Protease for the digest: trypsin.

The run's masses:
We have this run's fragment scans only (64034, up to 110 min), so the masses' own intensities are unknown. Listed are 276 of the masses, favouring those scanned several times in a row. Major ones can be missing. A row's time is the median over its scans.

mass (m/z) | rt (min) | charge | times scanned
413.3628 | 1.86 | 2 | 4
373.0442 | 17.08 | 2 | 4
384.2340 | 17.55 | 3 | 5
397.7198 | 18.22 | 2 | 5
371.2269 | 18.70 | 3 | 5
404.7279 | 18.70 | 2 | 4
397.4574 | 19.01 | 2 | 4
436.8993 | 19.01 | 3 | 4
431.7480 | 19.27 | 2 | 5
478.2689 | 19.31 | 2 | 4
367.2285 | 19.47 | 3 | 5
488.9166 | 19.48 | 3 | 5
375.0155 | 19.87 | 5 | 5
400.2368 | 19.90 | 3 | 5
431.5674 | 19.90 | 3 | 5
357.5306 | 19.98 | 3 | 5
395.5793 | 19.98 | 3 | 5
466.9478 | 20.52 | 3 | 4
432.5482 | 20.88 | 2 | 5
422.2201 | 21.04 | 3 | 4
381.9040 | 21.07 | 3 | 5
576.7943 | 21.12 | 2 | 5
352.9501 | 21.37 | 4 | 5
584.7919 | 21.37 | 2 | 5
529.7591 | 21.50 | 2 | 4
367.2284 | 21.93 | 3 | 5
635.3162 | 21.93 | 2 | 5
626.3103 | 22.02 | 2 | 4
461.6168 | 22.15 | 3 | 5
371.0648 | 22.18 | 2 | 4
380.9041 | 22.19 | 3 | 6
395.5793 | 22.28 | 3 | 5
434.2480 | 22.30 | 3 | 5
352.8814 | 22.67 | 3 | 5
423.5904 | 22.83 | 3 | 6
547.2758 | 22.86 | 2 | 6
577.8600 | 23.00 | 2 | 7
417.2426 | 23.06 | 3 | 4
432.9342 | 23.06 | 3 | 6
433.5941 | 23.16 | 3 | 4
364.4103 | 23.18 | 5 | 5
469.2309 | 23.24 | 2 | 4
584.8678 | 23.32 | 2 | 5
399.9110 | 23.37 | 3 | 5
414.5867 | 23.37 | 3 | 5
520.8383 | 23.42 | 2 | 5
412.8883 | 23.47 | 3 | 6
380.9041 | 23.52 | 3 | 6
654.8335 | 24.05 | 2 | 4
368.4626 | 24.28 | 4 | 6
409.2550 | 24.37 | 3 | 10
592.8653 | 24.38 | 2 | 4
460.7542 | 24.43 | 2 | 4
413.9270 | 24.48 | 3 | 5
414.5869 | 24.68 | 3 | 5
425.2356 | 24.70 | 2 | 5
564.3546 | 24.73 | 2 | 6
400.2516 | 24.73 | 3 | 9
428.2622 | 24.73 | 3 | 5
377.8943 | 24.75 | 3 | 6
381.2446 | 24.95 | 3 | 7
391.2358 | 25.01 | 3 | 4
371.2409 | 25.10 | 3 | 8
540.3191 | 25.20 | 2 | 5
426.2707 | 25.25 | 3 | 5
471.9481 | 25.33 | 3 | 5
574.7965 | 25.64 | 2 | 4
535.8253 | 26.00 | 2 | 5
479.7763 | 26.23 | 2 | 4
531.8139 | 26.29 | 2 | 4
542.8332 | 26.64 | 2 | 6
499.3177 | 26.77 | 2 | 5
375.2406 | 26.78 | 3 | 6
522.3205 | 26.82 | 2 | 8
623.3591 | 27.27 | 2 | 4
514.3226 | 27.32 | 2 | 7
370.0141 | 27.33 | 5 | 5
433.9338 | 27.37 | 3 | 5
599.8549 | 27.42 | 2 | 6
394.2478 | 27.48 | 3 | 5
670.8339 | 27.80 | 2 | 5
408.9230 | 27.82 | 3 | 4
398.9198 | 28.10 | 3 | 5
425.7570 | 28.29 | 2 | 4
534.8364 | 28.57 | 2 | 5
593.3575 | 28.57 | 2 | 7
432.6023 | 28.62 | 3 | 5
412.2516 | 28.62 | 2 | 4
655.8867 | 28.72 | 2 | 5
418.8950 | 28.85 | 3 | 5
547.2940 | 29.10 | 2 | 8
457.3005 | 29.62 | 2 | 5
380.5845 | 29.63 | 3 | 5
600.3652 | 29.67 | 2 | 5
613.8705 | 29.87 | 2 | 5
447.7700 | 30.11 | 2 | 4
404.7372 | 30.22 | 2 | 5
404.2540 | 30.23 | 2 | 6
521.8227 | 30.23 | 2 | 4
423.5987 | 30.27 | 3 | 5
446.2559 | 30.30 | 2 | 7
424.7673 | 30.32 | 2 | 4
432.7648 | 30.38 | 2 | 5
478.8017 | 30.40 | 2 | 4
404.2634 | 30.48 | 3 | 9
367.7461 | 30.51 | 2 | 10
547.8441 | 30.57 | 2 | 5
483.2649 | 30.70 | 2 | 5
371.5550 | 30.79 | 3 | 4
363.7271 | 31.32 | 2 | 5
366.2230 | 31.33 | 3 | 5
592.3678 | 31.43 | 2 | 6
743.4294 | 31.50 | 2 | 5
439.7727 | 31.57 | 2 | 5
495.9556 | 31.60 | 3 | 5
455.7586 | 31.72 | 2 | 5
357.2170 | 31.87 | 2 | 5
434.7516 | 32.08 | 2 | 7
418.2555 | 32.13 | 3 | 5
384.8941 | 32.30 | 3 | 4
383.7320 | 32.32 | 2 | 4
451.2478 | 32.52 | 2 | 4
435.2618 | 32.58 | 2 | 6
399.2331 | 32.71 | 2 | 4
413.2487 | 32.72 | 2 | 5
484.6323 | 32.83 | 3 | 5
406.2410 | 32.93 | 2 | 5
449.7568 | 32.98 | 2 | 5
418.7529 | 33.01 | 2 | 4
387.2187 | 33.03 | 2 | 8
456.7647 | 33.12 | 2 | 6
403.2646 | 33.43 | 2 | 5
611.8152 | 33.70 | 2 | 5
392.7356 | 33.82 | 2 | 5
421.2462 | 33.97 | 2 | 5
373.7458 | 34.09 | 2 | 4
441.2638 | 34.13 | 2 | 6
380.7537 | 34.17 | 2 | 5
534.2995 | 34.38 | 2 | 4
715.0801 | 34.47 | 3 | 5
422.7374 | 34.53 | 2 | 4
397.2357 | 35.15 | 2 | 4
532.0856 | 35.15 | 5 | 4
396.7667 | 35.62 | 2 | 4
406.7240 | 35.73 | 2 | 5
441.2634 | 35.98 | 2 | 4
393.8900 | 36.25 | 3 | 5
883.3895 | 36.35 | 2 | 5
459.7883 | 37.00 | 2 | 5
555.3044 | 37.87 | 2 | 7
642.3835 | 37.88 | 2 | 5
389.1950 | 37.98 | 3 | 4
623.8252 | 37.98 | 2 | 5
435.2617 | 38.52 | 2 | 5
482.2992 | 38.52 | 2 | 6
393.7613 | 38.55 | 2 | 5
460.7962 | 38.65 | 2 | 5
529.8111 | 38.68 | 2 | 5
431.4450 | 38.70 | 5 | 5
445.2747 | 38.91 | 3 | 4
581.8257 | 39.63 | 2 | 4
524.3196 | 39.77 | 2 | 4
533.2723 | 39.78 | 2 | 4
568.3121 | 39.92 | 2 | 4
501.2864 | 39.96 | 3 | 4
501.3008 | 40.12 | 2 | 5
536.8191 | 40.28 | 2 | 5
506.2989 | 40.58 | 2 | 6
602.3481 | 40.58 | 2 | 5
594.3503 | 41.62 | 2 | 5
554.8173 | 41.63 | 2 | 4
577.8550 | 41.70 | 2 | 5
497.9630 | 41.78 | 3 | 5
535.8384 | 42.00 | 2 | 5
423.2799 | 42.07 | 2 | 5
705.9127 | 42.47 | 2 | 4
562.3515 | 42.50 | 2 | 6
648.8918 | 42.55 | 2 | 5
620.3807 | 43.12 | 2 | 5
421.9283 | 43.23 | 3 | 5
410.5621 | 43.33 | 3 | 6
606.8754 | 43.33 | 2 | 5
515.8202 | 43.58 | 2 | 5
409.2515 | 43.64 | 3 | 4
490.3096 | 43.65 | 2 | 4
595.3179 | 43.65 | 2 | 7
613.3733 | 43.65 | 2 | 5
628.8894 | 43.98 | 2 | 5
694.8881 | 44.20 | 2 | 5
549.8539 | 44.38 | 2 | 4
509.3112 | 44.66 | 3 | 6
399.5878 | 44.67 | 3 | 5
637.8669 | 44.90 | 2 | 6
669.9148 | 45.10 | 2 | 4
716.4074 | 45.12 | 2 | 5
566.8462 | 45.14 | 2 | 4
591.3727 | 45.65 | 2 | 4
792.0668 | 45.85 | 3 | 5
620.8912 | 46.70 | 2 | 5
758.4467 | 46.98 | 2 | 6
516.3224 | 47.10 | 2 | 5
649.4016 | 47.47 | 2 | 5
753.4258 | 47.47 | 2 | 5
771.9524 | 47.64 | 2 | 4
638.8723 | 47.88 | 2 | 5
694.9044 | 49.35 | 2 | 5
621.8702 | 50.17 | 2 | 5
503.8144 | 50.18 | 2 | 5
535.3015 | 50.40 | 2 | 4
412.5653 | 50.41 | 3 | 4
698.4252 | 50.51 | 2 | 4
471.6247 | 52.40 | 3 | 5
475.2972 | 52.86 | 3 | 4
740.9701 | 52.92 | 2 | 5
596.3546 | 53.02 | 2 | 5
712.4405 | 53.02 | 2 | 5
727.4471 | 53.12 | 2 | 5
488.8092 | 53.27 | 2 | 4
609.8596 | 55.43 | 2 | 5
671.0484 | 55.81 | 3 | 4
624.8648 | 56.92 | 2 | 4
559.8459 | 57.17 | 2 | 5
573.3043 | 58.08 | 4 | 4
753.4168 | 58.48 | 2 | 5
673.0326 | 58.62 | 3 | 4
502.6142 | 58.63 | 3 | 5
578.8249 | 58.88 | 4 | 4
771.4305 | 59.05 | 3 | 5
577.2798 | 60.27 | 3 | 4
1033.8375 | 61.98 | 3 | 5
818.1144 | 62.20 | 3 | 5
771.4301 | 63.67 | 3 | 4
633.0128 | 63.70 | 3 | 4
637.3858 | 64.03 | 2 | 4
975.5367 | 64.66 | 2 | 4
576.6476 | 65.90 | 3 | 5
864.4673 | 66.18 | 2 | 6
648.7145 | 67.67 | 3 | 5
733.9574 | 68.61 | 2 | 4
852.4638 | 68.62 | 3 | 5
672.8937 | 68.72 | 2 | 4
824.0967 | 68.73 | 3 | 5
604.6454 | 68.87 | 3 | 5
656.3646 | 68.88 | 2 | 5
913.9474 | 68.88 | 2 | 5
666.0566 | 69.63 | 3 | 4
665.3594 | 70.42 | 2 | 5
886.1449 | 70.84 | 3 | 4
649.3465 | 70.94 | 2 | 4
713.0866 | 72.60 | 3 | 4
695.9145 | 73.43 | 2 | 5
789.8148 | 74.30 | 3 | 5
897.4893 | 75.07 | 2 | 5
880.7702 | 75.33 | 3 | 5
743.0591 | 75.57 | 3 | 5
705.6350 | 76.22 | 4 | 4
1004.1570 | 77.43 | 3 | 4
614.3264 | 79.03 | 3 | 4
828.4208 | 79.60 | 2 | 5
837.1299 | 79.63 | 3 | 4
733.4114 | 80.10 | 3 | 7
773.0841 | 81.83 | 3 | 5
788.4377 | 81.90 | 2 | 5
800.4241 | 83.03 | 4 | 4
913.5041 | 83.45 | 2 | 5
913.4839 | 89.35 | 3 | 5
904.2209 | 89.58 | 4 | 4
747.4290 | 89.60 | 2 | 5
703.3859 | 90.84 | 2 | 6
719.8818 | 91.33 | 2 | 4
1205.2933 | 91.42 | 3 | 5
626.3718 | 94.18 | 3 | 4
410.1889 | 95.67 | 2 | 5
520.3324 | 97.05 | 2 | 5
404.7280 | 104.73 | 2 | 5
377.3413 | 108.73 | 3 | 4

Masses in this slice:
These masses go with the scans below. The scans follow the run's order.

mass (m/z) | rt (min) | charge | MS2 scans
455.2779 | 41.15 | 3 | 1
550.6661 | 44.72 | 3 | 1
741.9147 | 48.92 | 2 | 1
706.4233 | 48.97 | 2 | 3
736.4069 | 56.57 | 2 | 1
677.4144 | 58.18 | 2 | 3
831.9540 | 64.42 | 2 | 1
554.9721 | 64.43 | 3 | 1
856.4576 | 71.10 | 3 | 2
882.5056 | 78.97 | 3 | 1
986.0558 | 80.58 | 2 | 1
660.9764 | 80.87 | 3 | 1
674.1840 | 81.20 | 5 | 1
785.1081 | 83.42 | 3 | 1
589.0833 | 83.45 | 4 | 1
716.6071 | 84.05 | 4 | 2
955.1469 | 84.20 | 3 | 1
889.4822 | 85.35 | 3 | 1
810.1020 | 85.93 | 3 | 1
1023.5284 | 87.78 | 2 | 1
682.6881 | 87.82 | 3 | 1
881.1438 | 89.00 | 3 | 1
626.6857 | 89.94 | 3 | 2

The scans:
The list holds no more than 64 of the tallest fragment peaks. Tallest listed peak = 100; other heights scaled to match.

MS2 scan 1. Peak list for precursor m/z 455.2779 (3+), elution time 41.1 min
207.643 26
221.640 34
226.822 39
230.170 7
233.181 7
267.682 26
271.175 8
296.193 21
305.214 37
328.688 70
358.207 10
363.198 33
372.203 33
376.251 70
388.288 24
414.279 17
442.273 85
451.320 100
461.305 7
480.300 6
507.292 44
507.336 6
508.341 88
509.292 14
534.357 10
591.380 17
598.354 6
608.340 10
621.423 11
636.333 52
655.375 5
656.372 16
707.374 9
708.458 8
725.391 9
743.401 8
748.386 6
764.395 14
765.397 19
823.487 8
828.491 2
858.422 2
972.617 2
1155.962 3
Annotation: 451.320 y1; 508.341 y2; 621.423 y3; 708.458 y4; 823.487 y5; 442.273 b1; 221.640 b1++; 271.175 b2++; 656.372 b3; 328.688 b3++; 743.401 b4; 372.203 b4++; 725.391 b4-H2O; 363.198 b4-H2O++; 414.279 a1; 305.214 cleaved tag
ID: [TMTpro]-HVDSIGK[TMTpro]
Certainty: fairly high, 85%
Other candidates: [TMTpro]-HVDSLGK[TMTpro], very low, 15%
Probably mixed in: [TMTpro]-AMEAGM[Oxidation]K[TMTpro]/3 at m/z 454.58, with 507.292 b2; 598.354 y2; 636.333 b3; 655.375 y3; 707.374 b4; 764.395 b5

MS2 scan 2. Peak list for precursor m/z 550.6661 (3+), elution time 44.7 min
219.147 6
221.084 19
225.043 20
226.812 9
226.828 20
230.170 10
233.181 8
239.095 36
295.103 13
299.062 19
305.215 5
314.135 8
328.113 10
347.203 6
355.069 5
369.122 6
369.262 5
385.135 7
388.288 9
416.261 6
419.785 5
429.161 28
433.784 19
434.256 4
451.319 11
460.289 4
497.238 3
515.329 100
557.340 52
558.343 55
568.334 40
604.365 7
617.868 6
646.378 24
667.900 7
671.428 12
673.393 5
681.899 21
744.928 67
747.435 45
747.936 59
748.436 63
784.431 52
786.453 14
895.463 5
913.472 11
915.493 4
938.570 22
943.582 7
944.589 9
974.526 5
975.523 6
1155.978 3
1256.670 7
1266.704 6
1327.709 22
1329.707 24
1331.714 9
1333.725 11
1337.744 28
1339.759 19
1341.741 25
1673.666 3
Annotation: 416.261 y4; 515.329 y5; 784.431 y8; 913.472 y9; 369.262 b1++; 433.784 b2++; 568.334 b5++; 617.868 b6++; 646.378 b7++; 681.899 b8++; 895.463 y9-H2O; 497.238 int. PGDVGA; 305.215 cleaved tag
ID: [TMTpro]-K[TMTpro]EPGDVGAIR
Certainty: high, 99%

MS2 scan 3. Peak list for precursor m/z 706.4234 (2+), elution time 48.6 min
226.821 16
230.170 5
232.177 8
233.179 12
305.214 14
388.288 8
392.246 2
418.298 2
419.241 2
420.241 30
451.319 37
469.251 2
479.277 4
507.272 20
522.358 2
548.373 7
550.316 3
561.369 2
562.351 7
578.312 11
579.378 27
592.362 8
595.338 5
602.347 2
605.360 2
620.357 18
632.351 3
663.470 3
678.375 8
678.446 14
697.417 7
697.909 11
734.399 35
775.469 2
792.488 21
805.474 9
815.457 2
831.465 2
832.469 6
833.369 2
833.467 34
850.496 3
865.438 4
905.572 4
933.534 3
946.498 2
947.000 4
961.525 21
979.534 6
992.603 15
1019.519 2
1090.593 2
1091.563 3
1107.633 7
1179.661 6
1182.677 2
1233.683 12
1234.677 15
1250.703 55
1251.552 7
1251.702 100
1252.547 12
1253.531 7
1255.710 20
Annotation: 451.319 y1; 579.378 y2; 678.446 y3; 792.488 y4; 905.572 y5; 992.603 y6; 420.241 b1; 507.272 b2; 620.357 b3; 734.399 b4; 833.467 b5; 961.525 b6; 561.369 y2-H2O; 562.351 y2-NH3; 775.469 y4-NH3; 602.347 b3-H2O; 815.457 b5-H2O; 392.246 a1; 479.277 a2; 592.362 a3; 805.474 a5; 933.534 a6; 697.417 precursor-H2O++; 697.909 precursor-NH3++; 305.214 cleaved tag
ID: [TMTpro]-DSINVQK[TMTpro]
Certainty: high, 99%

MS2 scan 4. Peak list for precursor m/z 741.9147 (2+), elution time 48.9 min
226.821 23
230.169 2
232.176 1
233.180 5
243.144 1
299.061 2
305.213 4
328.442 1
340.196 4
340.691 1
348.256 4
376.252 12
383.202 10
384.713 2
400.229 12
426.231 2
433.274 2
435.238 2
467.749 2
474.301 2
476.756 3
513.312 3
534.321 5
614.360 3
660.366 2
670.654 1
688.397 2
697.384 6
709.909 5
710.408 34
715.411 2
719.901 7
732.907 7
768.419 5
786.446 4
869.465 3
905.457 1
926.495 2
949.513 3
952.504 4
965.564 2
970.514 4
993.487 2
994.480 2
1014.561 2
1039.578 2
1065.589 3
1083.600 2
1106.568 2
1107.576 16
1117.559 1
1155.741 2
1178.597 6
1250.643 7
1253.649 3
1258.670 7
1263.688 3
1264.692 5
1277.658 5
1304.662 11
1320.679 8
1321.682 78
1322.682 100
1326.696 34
Annotation: 400.229 y4; 513.312 y5; 614.360 y6; 715.411 y7; 786.446 y8; 949.513 y9; 1107.576 y11; 376.252 b1; 433.274 b2; 534.321 b3; 697.384 b4; 768.419 b5; 869.465 b6; 970.514 b7; 1083.600 b8; 383.202 y4-NH3; 952.504 b7-H2O; 1065.589 b8-H2O; 348.256 a1; 732.907 precursor-H2O++; 305.213 cleaved tag
ID: [TMTpro]-AGTYATTLPAGR
Certainty: high, 99%

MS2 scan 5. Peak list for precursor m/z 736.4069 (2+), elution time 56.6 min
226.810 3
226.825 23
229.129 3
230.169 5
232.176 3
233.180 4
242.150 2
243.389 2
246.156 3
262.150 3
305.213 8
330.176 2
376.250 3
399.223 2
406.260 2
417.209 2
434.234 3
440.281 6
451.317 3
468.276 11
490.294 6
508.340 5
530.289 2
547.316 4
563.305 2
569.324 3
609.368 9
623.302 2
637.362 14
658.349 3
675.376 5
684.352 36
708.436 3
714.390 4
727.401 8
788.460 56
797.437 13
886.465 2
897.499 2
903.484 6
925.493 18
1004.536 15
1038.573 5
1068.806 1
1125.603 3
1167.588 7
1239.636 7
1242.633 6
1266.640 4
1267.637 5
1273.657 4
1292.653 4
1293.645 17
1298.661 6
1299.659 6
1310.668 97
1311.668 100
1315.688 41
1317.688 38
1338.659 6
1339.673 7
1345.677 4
Annotation: 246.156 y2; 434.234 y4; 547.316 y5; 675.376 y6; 788.460 y7; 903.484 y8; 1004.536 y9; 468.276 b1; 569.324 b2; 684.352 b3; 797.437 b4; 925.493 b5; 1038.573 b6; 1125.603 b7; 229.129 y2-NH3; 330.176 y3-NH3; 417.209 y4-NH3; 530.289 y5-NH3; 658.349 y6-NH3; 886.465 y8-NH3; 440.281 a1; 897.499 a5; 727.401 precursor-H2O++; 305.213 cleaved tag
ID: [TMTpro]-YTDIQLSTAR
Certainty: high, 99%

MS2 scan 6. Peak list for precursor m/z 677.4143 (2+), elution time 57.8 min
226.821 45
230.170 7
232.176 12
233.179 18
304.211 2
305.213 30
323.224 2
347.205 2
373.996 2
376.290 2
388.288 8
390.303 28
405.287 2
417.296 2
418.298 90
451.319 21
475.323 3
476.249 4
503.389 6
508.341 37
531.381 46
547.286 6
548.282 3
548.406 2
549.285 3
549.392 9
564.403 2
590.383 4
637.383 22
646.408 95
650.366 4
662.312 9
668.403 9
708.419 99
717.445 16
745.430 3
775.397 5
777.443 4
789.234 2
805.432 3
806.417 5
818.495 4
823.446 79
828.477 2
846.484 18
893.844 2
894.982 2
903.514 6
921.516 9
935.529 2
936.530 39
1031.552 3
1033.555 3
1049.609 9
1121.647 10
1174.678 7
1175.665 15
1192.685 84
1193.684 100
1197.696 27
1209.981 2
Annotation: 451.319 y1; 508.341 y2; 637.383 y3; 708.419 y4; 823.446 y5; 936.530 y6; 418.298 b1; 531.381 b2; 646.408 b3; 717.445 b4; 846.484 b5; 903.514 b6; 805.432 y5-H2O; 806.417 y5-NH3; 828.477 b5-H2O; 390.303 a1; 503.389 a2; 818.495 a5; 668.403 precursor-H2O++; 305.213 cleaved tag
ID: [TMTpro]-IIDAEGK[TMTpro]
Certainty: low, 60%
Other candidates: something unlisted, low, 40%

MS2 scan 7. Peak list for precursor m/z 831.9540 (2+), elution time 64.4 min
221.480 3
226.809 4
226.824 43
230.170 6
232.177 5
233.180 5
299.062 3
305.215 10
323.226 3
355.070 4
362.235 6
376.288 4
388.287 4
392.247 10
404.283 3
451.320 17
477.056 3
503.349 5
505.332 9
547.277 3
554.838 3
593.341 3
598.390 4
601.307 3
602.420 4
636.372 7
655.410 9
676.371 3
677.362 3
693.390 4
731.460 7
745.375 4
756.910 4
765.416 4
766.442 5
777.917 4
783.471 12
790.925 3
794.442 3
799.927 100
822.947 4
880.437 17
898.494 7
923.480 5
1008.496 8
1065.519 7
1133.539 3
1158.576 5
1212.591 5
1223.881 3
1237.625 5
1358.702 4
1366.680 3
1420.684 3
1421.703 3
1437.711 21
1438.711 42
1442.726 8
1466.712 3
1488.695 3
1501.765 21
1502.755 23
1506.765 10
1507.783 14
Annotation: 451.320 y1; 598.390 y2; 655.410 y3; 783.471 y4; 898.494 y5; 1158.576 y7; 392.247 b1; 505.332 b2; 636.372 b3; 765.416 b4; 880.437 b5; 1008.496 b6; 1065.519 b7; 1212.591 b8; 766.442 y4-NH3; 822.947 precursor-H2O++; 305.215 cleaved tag
ID: [TMTpro]-SLMEDQGFK[TMTpro]
Certainty: high, 99%

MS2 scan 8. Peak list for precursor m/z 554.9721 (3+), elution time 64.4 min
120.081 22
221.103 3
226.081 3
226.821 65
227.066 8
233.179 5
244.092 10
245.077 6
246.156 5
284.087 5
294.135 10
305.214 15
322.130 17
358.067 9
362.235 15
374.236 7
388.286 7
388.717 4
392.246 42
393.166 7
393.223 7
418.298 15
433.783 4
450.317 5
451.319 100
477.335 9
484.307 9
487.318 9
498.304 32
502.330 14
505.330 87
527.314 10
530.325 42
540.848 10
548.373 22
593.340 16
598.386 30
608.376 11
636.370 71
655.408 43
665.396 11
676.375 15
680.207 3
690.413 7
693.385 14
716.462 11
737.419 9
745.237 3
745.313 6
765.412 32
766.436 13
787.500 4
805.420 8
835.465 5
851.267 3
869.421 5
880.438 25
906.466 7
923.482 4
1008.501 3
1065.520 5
The same neutral mass as scan 7, at another charge and at about the same time. Recurring here: scan 7's b3, b4, b5, b6, b7, y1, y2 and y3.
Annotation: 451.319 y1; 598.386 y2; 655.408 y3; 392.246 b1; 505.330 b2; 636.370 b3; 765.412 b4; 880.438 b5; 1008.501 b6; 1065.520 b7; 766.436 y4-NH3; 487.318 b2-H2O; 477.335 a2; 608.376 a3; 737.419 a4; 227.066 int. ED-H2O; 244.092 int. DQ; 245.077 int. ED; 120.081 immonium F; 305.214 cleaved tag
ID: [TMTpro]-SLMEDQGFK[TMTpro]
Certainty: high, 99%

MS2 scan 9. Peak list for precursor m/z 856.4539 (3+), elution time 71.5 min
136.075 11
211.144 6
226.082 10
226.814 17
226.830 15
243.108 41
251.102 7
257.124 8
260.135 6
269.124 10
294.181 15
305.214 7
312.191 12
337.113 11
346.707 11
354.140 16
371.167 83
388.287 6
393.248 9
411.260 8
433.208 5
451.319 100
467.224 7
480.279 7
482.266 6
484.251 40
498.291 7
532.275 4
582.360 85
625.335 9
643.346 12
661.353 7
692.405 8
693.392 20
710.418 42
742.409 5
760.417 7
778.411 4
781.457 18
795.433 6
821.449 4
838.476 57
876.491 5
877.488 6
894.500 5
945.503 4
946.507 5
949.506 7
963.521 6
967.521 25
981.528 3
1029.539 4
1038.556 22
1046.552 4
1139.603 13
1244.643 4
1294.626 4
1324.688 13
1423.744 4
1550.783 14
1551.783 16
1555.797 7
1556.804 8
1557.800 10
Annotation: 451.319 y1; 582.360 y2; 710.418 y3; 781.457 y4; 838.476 y5; 967.521 y6; 1038.556 y7; 1139.603 y8; 1324.688 y10; 1423.744 y11; 243.108 b2; 371.167 b3; 484.251 b4; 795.433 b7; 894.500 b8; 981.528 b9; 692.405 y3-H2O; 693.392 y3-NH3; 821.449 y5-NH3; 949.506 y6-H2O; 625.335 y9-H2O++; 226.082 b2-NH3; 354.140 b3-NH3; 467.224 b4-NH3; 778.411 b7-NH3; 876.491 b8-H2O; 963.521 b9-H2O; 211.144 int. LP; 251.102 int. SY; 257.124 int. QQ; 294.181 int. PLT-H2O; 312.191 int. PLT; 411.260 int. PLTV; 498.291 int. PLTVS; 661.353 int. PLTVSY; 136.075 immonium Y; 305.214 cleaved tag
ID: NQQLPLTVSYVGQTAEGAQMK[TMTpro]
Certainty: high, 99%

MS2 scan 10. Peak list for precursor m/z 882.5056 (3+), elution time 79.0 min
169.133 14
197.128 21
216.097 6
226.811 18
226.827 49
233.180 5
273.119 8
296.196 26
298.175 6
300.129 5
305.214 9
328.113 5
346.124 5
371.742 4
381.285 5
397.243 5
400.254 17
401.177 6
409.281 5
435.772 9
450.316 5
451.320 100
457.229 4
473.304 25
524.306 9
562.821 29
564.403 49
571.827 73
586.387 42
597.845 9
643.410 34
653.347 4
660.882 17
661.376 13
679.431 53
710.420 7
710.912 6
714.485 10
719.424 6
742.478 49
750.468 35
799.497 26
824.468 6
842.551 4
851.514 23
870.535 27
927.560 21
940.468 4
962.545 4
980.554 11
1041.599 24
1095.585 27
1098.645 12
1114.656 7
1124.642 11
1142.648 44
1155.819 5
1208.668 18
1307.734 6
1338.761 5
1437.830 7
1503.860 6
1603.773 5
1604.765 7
Annotation: 451.320 y1; 564.403 y2; 679.431 y3; 750.468 y4; 851.514 y5; 980.554 y6; 1095.585 y7; 1208.668 y8; 1307.734 y9; 1503.860 y11; 473.304 b2; 586.387 b3; 643.410 b4; 742.478 b5; 799.497 b6; 870.535 b7; 927.560 b8; 1041.599 b9; 1142.648 b10; 1338.761 b12; 1437.830 b13; 962.545 y6-H2O; 1124.642 b10-H2O; 714.485 a5; 1114.656 a10; 169.133 int. PV-CO; 197.128 int. PV; 216.097 int. NT; 273.119 int. GNT; 296.196 int. PVV; 298.175 int. TPV; 300.129 int. GAGN; 328.113 int. DET-H2O; 346.124 int. DET; 397.243 int. TPVV; 409.281 int. PVVI; 457.229 int. VIDE; 524.306 int. PVVID; 653.347 int. PVVIDE; 305.214 cleaved tag
ID: [TMTpro]-PAIGVGAGNTPVVIDETADIK[TMTpro]
Certainty: high, 99%

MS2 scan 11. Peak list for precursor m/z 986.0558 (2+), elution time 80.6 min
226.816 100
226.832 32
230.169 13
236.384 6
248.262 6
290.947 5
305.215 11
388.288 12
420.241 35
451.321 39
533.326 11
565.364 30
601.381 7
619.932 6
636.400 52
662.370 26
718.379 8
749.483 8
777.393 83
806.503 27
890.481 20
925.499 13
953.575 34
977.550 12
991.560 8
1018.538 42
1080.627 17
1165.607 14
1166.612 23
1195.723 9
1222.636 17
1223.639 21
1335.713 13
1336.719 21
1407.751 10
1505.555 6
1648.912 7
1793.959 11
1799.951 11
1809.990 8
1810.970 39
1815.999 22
Annotation: 451.321 y1; 565.364 y2; 636.400 y3; 749.483 y4; 806.503 y5; 953.575 y6; 420.241 b1; 533.326 b2; 662.370 b3; 777.393 b4; 890.481 b5; 1018.538 b6; 1165.607 b7; 1222.636 b8; 1335.713 b9; 977.550 precursor-NH3++; 305.215 cleaved tag; 1223.639 b8 isotope; 1336.719 b9 isotope
ID: [TMTpro]-DLEDLQFGIANK[TMTpro]
Certainty: high, 99%

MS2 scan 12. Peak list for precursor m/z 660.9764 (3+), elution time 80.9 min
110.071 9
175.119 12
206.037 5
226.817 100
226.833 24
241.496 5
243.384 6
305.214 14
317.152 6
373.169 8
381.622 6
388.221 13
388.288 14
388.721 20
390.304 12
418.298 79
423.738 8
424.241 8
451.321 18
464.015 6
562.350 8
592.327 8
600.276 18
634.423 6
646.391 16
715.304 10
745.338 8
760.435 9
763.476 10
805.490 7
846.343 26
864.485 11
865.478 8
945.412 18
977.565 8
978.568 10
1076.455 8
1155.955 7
Annotation: 175.119 y1; 600.276 y4; 715.304 y5; 846.343 y6; 945.412 y7; 418.298 b1; 646.391 b3; 760.435 b4; 390.304 a1; 305.214 cleaved tag
ID: [TMTpro]-LPMNEM[Oxidation]VMDFYDR
Certainty: fairly high, 90%
Other candidates: [TMTpro]-LPM[Oxidation]NEMVMDFYDR, very low, 10%

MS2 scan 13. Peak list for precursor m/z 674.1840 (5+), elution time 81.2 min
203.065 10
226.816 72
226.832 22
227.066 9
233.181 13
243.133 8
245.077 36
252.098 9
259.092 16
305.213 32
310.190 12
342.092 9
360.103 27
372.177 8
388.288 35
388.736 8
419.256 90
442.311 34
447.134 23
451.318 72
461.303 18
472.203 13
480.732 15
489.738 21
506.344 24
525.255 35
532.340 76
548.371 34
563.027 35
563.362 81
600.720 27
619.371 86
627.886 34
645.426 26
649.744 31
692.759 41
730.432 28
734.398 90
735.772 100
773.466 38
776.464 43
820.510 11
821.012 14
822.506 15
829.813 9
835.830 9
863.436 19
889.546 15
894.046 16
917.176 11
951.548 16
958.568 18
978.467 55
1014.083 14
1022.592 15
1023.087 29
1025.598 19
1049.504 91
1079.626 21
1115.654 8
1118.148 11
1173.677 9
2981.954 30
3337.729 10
Annotation: 451.318 y1; 442.311 y2++; 506.344 y3++; 563.362 y4++; 627.886 y5++; 563.027 y6+++; 600.720 y7+++; 649.744 y8+++; 692.759 y9+++; 735.772 y10+++; 773.466 y11+++; 419.256 b1; 532.340 b2; 619.371 b3; 734.398 b4; 863.436 b5; 978.467 b6; 1049.504 b7; 203.065 int. SD; 227.066 int. DE-H2O; 243.133 int. IE; 245.077 int. DE; 259.092 int. EE; 342.092 int. DED-H2O; 360.103 int. DED; 372.177 int. IEE; 447.134 int. SDED; 822.506 int. EFLK[TMTpro]; 305.213 cleaved tag
ID: [TMTpro]-NLSDEDAIEEFLK[TMTpro]ENQK[TMTpro]K[TMTpro]
Certainty: high, 99%

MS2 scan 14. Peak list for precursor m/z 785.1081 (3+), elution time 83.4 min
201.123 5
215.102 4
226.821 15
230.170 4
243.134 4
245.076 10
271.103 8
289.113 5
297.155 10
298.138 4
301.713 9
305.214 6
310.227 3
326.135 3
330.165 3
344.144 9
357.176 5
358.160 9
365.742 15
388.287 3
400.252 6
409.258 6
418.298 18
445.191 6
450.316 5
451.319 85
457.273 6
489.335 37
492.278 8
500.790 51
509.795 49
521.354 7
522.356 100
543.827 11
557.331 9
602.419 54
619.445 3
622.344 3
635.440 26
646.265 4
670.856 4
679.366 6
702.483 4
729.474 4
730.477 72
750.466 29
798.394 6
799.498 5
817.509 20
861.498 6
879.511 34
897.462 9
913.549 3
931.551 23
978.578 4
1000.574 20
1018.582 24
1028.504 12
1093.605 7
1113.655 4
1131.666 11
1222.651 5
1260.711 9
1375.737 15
Annotation: 451.319 y1; 522.356 y2; 635.440 y3; 750.466 y4; 879.511 y5; 978.578 y6; 1093.605 y7; 1222.651 y8; 418.298 b1; 489.335 b2; 602.419 b3; 730.477 b4; 817.509 b5; 931.551 b6; 1018.582 b7; 1131.666 b8; 1260.711 b9; 1375.737 b10; 861.498 y5-H2O; 799.498 b5-H2O; 913.549 b6-H2O; 1000.574 b7-H2O; 1113.655 b8-H2O; 702.483 a4; 201.123 int. SL; 215.102 int. DV; 243.134 int. LE; 245.076 int. ED; 271.103 int. SNS-H2O; 289.113 int. SNS; 326.135 int. EDV-H2O; 330.165 int. SLE; 344.144 int. EDV; 358.160 int. LED; 445.191 int. SLED; 305.214 cleaved tag
ID: [TMTpro]-LALQSNSLEDVEDLAK[TMTpro]
Certainty: high, 99%

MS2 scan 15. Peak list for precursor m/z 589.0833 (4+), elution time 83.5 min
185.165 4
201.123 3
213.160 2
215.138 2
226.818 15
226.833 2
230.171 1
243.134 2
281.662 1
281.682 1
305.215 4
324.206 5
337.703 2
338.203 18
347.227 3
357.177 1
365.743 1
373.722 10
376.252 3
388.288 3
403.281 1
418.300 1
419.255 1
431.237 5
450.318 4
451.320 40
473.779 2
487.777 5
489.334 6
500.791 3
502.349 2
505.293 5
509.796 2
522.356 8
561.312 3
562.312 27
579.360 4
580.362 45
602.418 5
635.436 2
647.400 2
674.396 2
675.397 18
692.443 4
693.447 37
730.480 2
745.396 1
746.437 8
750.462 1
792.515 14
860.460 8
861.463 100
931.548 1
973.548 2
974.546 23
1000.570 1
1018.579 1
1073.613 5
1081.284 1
The same neutral mass as scan 14, at another charge and at about the same time. Shared peaks include scan 14's b3, b4, b6, b7, y1, y2, y3 and y4.
Annotation: 451.320 y1; 522.356 y2; 635.436 y3; 750.462 y4; 418.300 b1; 489.334 b2; 602.418 b3; 730.480 b4; 931.548 b6; 1018.579 b7; 1000.570 b7-H2O; 305.215 cleaved tag
ID: [TMTpro]-LALQSNSLEDVEDLAK[TMTpro]
Certainty: fairly high, 90%
Probably mixed in: [TMTpro]-AEGIADIVLEK[TMTpro]/3 at m/z 589.36, with 505.293 b2; 562.312 b3; 580.362 y2; 675.397 b4; 693.447 y3; 746.437 b5; 792.515 y4; 861.463 b6; 974.546 b7; 1073.613 b8

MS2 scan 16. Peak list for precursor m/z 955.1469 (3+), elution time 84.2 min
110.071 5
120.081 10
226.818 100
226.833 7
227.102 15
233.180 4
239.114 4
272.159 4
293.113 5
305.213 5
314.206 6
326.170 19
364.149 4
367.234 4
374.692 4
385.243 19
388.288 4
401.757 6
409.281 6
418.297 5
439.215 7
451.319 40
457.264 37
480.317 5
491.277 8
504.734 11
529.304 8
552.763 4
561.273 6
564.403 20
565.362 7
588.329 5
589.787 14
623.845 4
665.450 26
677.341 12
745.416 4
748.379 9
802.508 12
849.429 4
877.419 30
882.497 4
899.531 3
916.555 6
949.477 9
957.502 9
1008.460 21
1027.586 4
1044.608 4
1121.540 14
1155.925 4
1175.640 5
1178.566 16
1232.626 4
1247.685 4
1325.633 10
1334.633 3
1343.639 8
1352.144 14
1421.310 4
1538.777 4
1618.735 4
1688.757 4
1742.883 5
Annotation: 451.319 y1; 564.403 y2; 665.450 y3; 802.508 y4; 401.757 y4++; 916.555 y5; 1044.608 y6; 1175.640 y7; 588.329 y7++; 623.845 y8++; 1742.883 y12; 491.277 b2; 677.341 b4; 748.379 b5; 877.419 b6; 1008.460 b7; 1121.540 b8; 1178.566 b9; 1325.633 b10; 899.531 y5-NH3; 1027.586 y6-NH3; 849.429 a6; 949.477 precursor-NH3+++; 239.114 int. HT; 293.113 int. YE; 364.149 int. YEA; 110.071 immonium H; 120.081 immonium F; 305.213 cleaved tag
ID: [TMTpro]-GEGEAEMLGFYEAMQNHTIK[TMTpro]
Certainty: high, 99%

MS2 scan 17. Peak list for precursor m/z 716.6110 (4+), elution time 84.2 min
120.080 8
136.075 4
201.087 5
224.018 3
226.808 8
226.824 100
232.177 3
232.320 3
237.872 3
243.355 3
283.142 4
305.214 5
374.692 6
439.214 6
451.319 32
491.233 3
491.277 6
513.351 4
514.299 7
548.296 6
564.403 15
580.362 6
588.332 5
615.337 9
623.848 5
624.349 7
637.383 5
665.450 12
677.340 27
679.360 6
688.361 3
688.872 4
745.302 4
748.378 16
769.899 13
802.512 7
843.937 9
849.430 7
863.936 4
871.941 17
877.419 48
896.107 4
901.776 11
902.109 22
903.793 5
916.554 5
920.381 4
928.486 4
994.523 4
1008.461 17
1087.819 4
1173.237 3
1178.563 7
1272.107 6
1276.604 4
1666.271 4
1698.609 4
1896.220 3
Same neutral mass as scan 16, in a different charge state and at about the same time. Recurring here: that scan's b9, y1, y2, y3, y4, y5, y7++ and y8++.
Annotation: 451.319 y1; 564.403 y2; 665.450 y3; 802.512 y4; 916.554 y5; 588.332 y7++; 623.848 y8++; 769.899 y10++; 871.941 y12++; 928.486 y13++; 491.277 b2; 548.296 b3; 677.340 b4; 748.378 b5; 877.419 b6; 1008.461 b7; 1178.563 b9; 514.299 y6-NH3++; 615.337 y8-NH3++; 679.360 y9-H2O++; 849.430 a6; 201.087 int. EA; 120.080 immonium F; 136.075 immonium Y; 305.214 cleaved tag; 624.349 y8++ isotope
ID: [TMTpro]-GEGEAEMLGFYEAMQNHTIK[TMTpro]
Certainty: high, 99%

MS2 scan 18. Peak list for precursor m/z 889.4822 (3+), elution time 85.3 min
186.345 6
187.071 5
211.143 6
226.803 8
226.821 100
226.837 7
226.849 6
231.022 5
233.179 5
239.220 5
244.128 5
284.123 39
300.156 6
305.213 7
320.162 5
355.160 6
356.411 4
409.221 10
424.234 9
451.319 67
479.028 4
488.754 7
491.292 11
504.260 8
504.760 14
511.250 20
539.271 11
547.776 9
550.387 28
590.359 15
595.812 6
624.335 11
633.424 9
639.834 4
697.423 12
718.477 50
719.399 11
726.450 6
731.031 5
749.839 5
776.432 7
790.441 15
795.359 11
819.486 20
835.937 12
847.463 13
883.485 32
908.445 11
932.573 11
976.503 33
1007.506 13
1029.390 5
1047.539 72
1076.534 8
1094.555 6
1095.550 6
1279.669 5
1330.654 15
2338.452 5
Annotation: 451.319 y1; 550.387 y2; 697.423 y3; 883.485 y5; 491.292 b1; 590.359 b2; 719.399 b3; 790.441 b4; 847.463 b5; 976.503 b6; 1047.539 b7; 1330.654 b10; 633.424 y3-CH4SO; 819.486 y5-CH4SO; 932.573 y6-CH4SO; 284.123 int. PAD; 300.156 int. VEA; 355.160 int. GEAP; 511.250 int. PADIN; 624.335 int. PADINL; 305.213 cleaved tag
ID: [TMTpro]-WVEAGEAPADINLLGEM[Oxidation]VK[TMTpro]
Certainty: high, 99%

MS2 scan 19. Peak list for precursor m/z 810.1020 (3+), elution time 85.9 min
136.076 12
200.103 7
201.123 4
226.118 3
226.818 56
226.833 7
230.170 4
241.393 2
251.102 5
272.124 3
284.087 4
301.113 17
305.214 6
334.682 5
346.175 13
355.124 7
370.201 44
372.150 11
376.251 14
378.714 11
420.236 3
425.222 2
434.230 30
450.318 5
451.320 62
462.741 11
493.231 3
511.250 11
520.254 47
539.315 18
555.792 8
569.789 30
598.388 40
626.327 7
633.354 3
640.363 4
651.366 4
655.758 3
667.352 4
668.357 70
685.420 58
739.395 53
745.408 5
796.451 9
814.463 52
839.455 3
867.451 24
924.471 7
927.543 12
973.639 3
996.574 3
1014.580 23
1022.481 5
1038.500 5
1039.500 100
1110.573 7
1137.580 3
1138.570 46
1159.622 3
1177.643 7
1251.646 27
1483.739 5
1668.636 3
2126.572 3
Annotation: 451.320 y1; 598.388 y2; 685.420 y3; 814.463 y4; 927.543 y5; 1014.580 y6; 1177.643 y7; 376.251 b1; 539.315 b2; 668.357 b3; 739.395 b4; 867.451 b5; 924.471 b6; 1039.500 b7; 1138.570 b8; 1251.646 b9; 796.451 y4-H2O; 996.574 y6-H2O; 1159.622 y7-H2O; 1022.481 b7-NH3; 1483.739 b11-H2O; 640.363 a3; 839.455 a5; 1110.573 a8; 200.103 int. AQ; 201.123 int. SI; 251.102 int. YS; 272.124 int. GDV; 301.113 int. QGD; 372.150 int. AQGD; 493.231 int. YSIE; 136.076 immonium Y; 305.214 cleaved tag
ID: [TMTpro]-AYEAQGDVLYSIESFK[TMTpro]
Certainty: high, 99%

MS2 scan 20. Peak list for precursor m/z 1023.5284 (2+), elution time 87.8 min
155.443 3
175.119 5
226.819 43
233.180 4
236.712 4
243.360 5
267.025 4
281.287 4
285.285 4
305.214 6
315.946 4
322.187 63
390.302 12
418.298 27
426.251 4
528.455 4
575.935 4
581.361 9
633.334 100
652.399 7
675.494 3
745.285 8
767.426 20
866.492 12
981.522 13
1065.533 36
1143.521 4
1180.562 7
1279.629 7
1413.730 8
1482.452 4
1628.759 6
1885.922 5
Annotation: 175.119 y1; 322.187 y2; 633.334 y5; 1065.533 y9; 1180.562 y10; 1279.629 y11; 1628.759 y14; 418.298 b1; 581.361 b2; 652.399 b3; 767.426 b4; 866.492 b5; 981.522 b6; 1413.730 b10; 390.302 a1; 305.214 cleaved tag
ID: [TMTpro]-IYADVN[Deamidated]GFLDPVDFR
Certainty: high, 99%

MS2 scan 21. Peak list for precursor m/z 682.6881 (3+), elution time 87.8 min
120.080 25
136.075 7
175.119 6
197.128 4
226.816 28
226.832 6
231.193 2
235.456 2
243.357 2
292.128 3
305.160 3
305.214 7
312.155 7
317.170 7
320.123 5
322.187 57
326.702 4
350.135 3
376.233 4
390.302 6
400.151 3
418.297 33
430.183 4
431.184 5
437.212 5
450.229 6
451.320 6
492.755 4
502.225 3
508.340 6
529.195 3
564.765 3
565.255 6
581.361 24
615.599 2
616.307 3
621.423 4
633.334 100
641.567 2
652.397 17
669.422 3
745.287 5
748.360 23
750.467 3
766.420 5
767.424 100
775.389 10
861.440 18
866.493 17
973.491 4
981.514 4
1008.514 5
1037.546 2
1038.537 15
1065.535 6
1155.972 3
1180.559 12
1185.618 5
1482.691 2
Same neutral mass as scan 20, in a different charge state and at about the same time. The peaks in common include scan 20's b4, b5, b6, y1, y2, y5, y9 and y10.
Annotation: 175.119 y1; 322.187 y2; 437.212 y3; 633.334 y5; 317.170 y5++; 748.360 y6; 861.440 y7; 1008.514 y8; 1065.535 y9; 1180.559 y10; 418.297 b1; 581.361 b2; 652.397 b3; 767.424 b4; 866.493 b5; 981.514 b6; 1038.537 b7; 1185.618 b8; 305.160 y2-NH3; 616.307 y5-NH3; 390.302 a1; 197.128 int. PV; 312.155 int. DPV; 320.123 int. N[Deamidated]GF; 350.135 int. YAD; 120.080 immonium F; 136.075 immonium Y; 305.214 cleaved tag
ID: [TMTpro]-IYADVN[Deamidated]GFLDPVDFR
Certainty: high, 99%

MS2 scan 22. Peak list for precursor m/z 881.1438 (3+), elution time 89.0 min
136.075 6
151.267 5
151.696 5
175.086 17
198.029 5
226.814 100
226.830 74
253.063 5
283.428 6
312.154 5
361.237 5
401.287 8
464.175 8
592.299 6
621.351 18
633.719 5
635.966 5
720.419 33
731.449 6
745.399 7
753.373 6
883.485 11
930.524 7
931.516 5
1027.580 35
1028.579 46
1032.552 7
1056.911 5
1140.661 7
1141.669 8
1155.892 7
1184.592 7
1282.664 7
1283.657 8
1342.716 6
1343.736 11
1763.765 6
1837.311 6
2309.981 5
Annotation: -
ID: not identified

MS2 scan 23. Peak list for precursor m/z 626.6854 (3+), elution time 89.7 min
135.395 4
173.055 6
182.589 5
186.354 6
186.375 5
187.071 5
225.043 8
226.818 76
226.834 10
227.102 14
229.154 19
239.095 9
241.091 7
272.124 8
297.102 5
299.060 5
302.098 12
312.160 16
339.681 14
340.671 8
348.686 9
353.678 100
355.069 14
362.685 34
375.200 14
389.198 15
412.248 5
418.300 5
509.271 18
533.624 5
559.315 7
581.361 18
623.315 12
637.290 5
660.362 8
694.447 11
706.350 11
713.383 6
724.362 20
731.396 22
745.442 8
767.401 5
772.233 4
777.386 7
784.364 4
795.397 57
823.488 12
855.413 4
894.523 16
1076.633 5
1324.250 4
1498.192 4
Annotation: 229.154 y2; 418.300 b1; 581.361 b2; 694.447 b3; 823.488 b4; 894.523 b5; 1076.633 b7-H2O
ID: [TMTpro]-LYIEAISEPEVTPI
Certainty: fairly high, 90%

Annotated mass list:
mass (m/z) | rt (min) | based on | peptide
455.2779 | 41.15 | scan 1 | [TMTpro]-HVDSIGK[TMTpro]
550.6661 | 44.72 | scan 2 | [TMTpro]-K[TMTpro]EPGDVGAIR
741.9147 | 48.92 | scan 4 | [TMTpro]-AGTYATTLPAGR
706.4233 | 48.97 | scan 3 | [TMTpro]-DSINVQK[TMTpro]
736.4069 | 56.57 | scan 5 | [TMTpro]-YTDIQLSTAR
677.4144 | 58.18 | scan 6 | [TMTpro]-IIDAEGK[TMTpro] (uncertain)
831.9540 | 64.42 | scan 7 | [TMTpro]-SLMEDQGFK[TMTpro]
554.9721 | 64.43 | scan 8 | [TMTpro]-SLMEDQGFK[TMTpro]
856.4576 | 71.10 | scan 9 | NQQLPLTVSYVGQTAEGAQMK[TMTpro]
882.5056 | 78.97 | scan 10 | [TMTpro]-PAIGVGAGNTPVVIDETADIK[TMTpro]
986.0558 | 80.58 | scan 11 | [TMTpro]-DLEDLQFGIANK[TMTpro]
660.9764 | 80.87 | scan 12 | [TMTpro]-LPMNEM[Oxidation]VMDFYDR (site uncertain)
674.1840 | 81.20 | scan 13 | [TMTpro]-NLSDEDAIEEFLK[TMTpro]ENQK[TMTpro]K[TMTpro]
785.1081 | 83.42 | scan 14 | [TMTpro]-LALQSNSLEDVEDLAK[TMTpro]
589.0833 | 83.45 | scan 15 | [TMTpro]-LALQSNSLEDVEDLAK[TMTpro]
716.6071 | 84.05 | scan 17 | [TMTpro]-GEGEAEMLGFYEAMQNHTIK[TMTpro]
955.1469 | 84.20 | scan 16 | [TMTpro]-GEGEAEMLGFYEAMQNHTIK[TMTpro]
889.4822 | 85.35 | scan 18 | [TMTpro]-WVEAGEAPADINLLGEM[Oxidation]VK[TMTpro]
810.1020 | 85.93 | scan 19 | [TMTpro]-AYEAQGDVLYSIESFK[TMTpro]
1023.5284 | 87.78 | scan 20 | [TMTpro]-IYADVN[Deamidated]GFLDPVDFR
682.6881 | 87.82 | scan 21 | [TMTpro]-IYADVN[Deamidated]GFLDPVDFR
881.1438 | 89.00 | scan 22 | unknown
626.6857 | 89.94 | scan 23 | [TMTpro]-LYIEAISEPEVTPI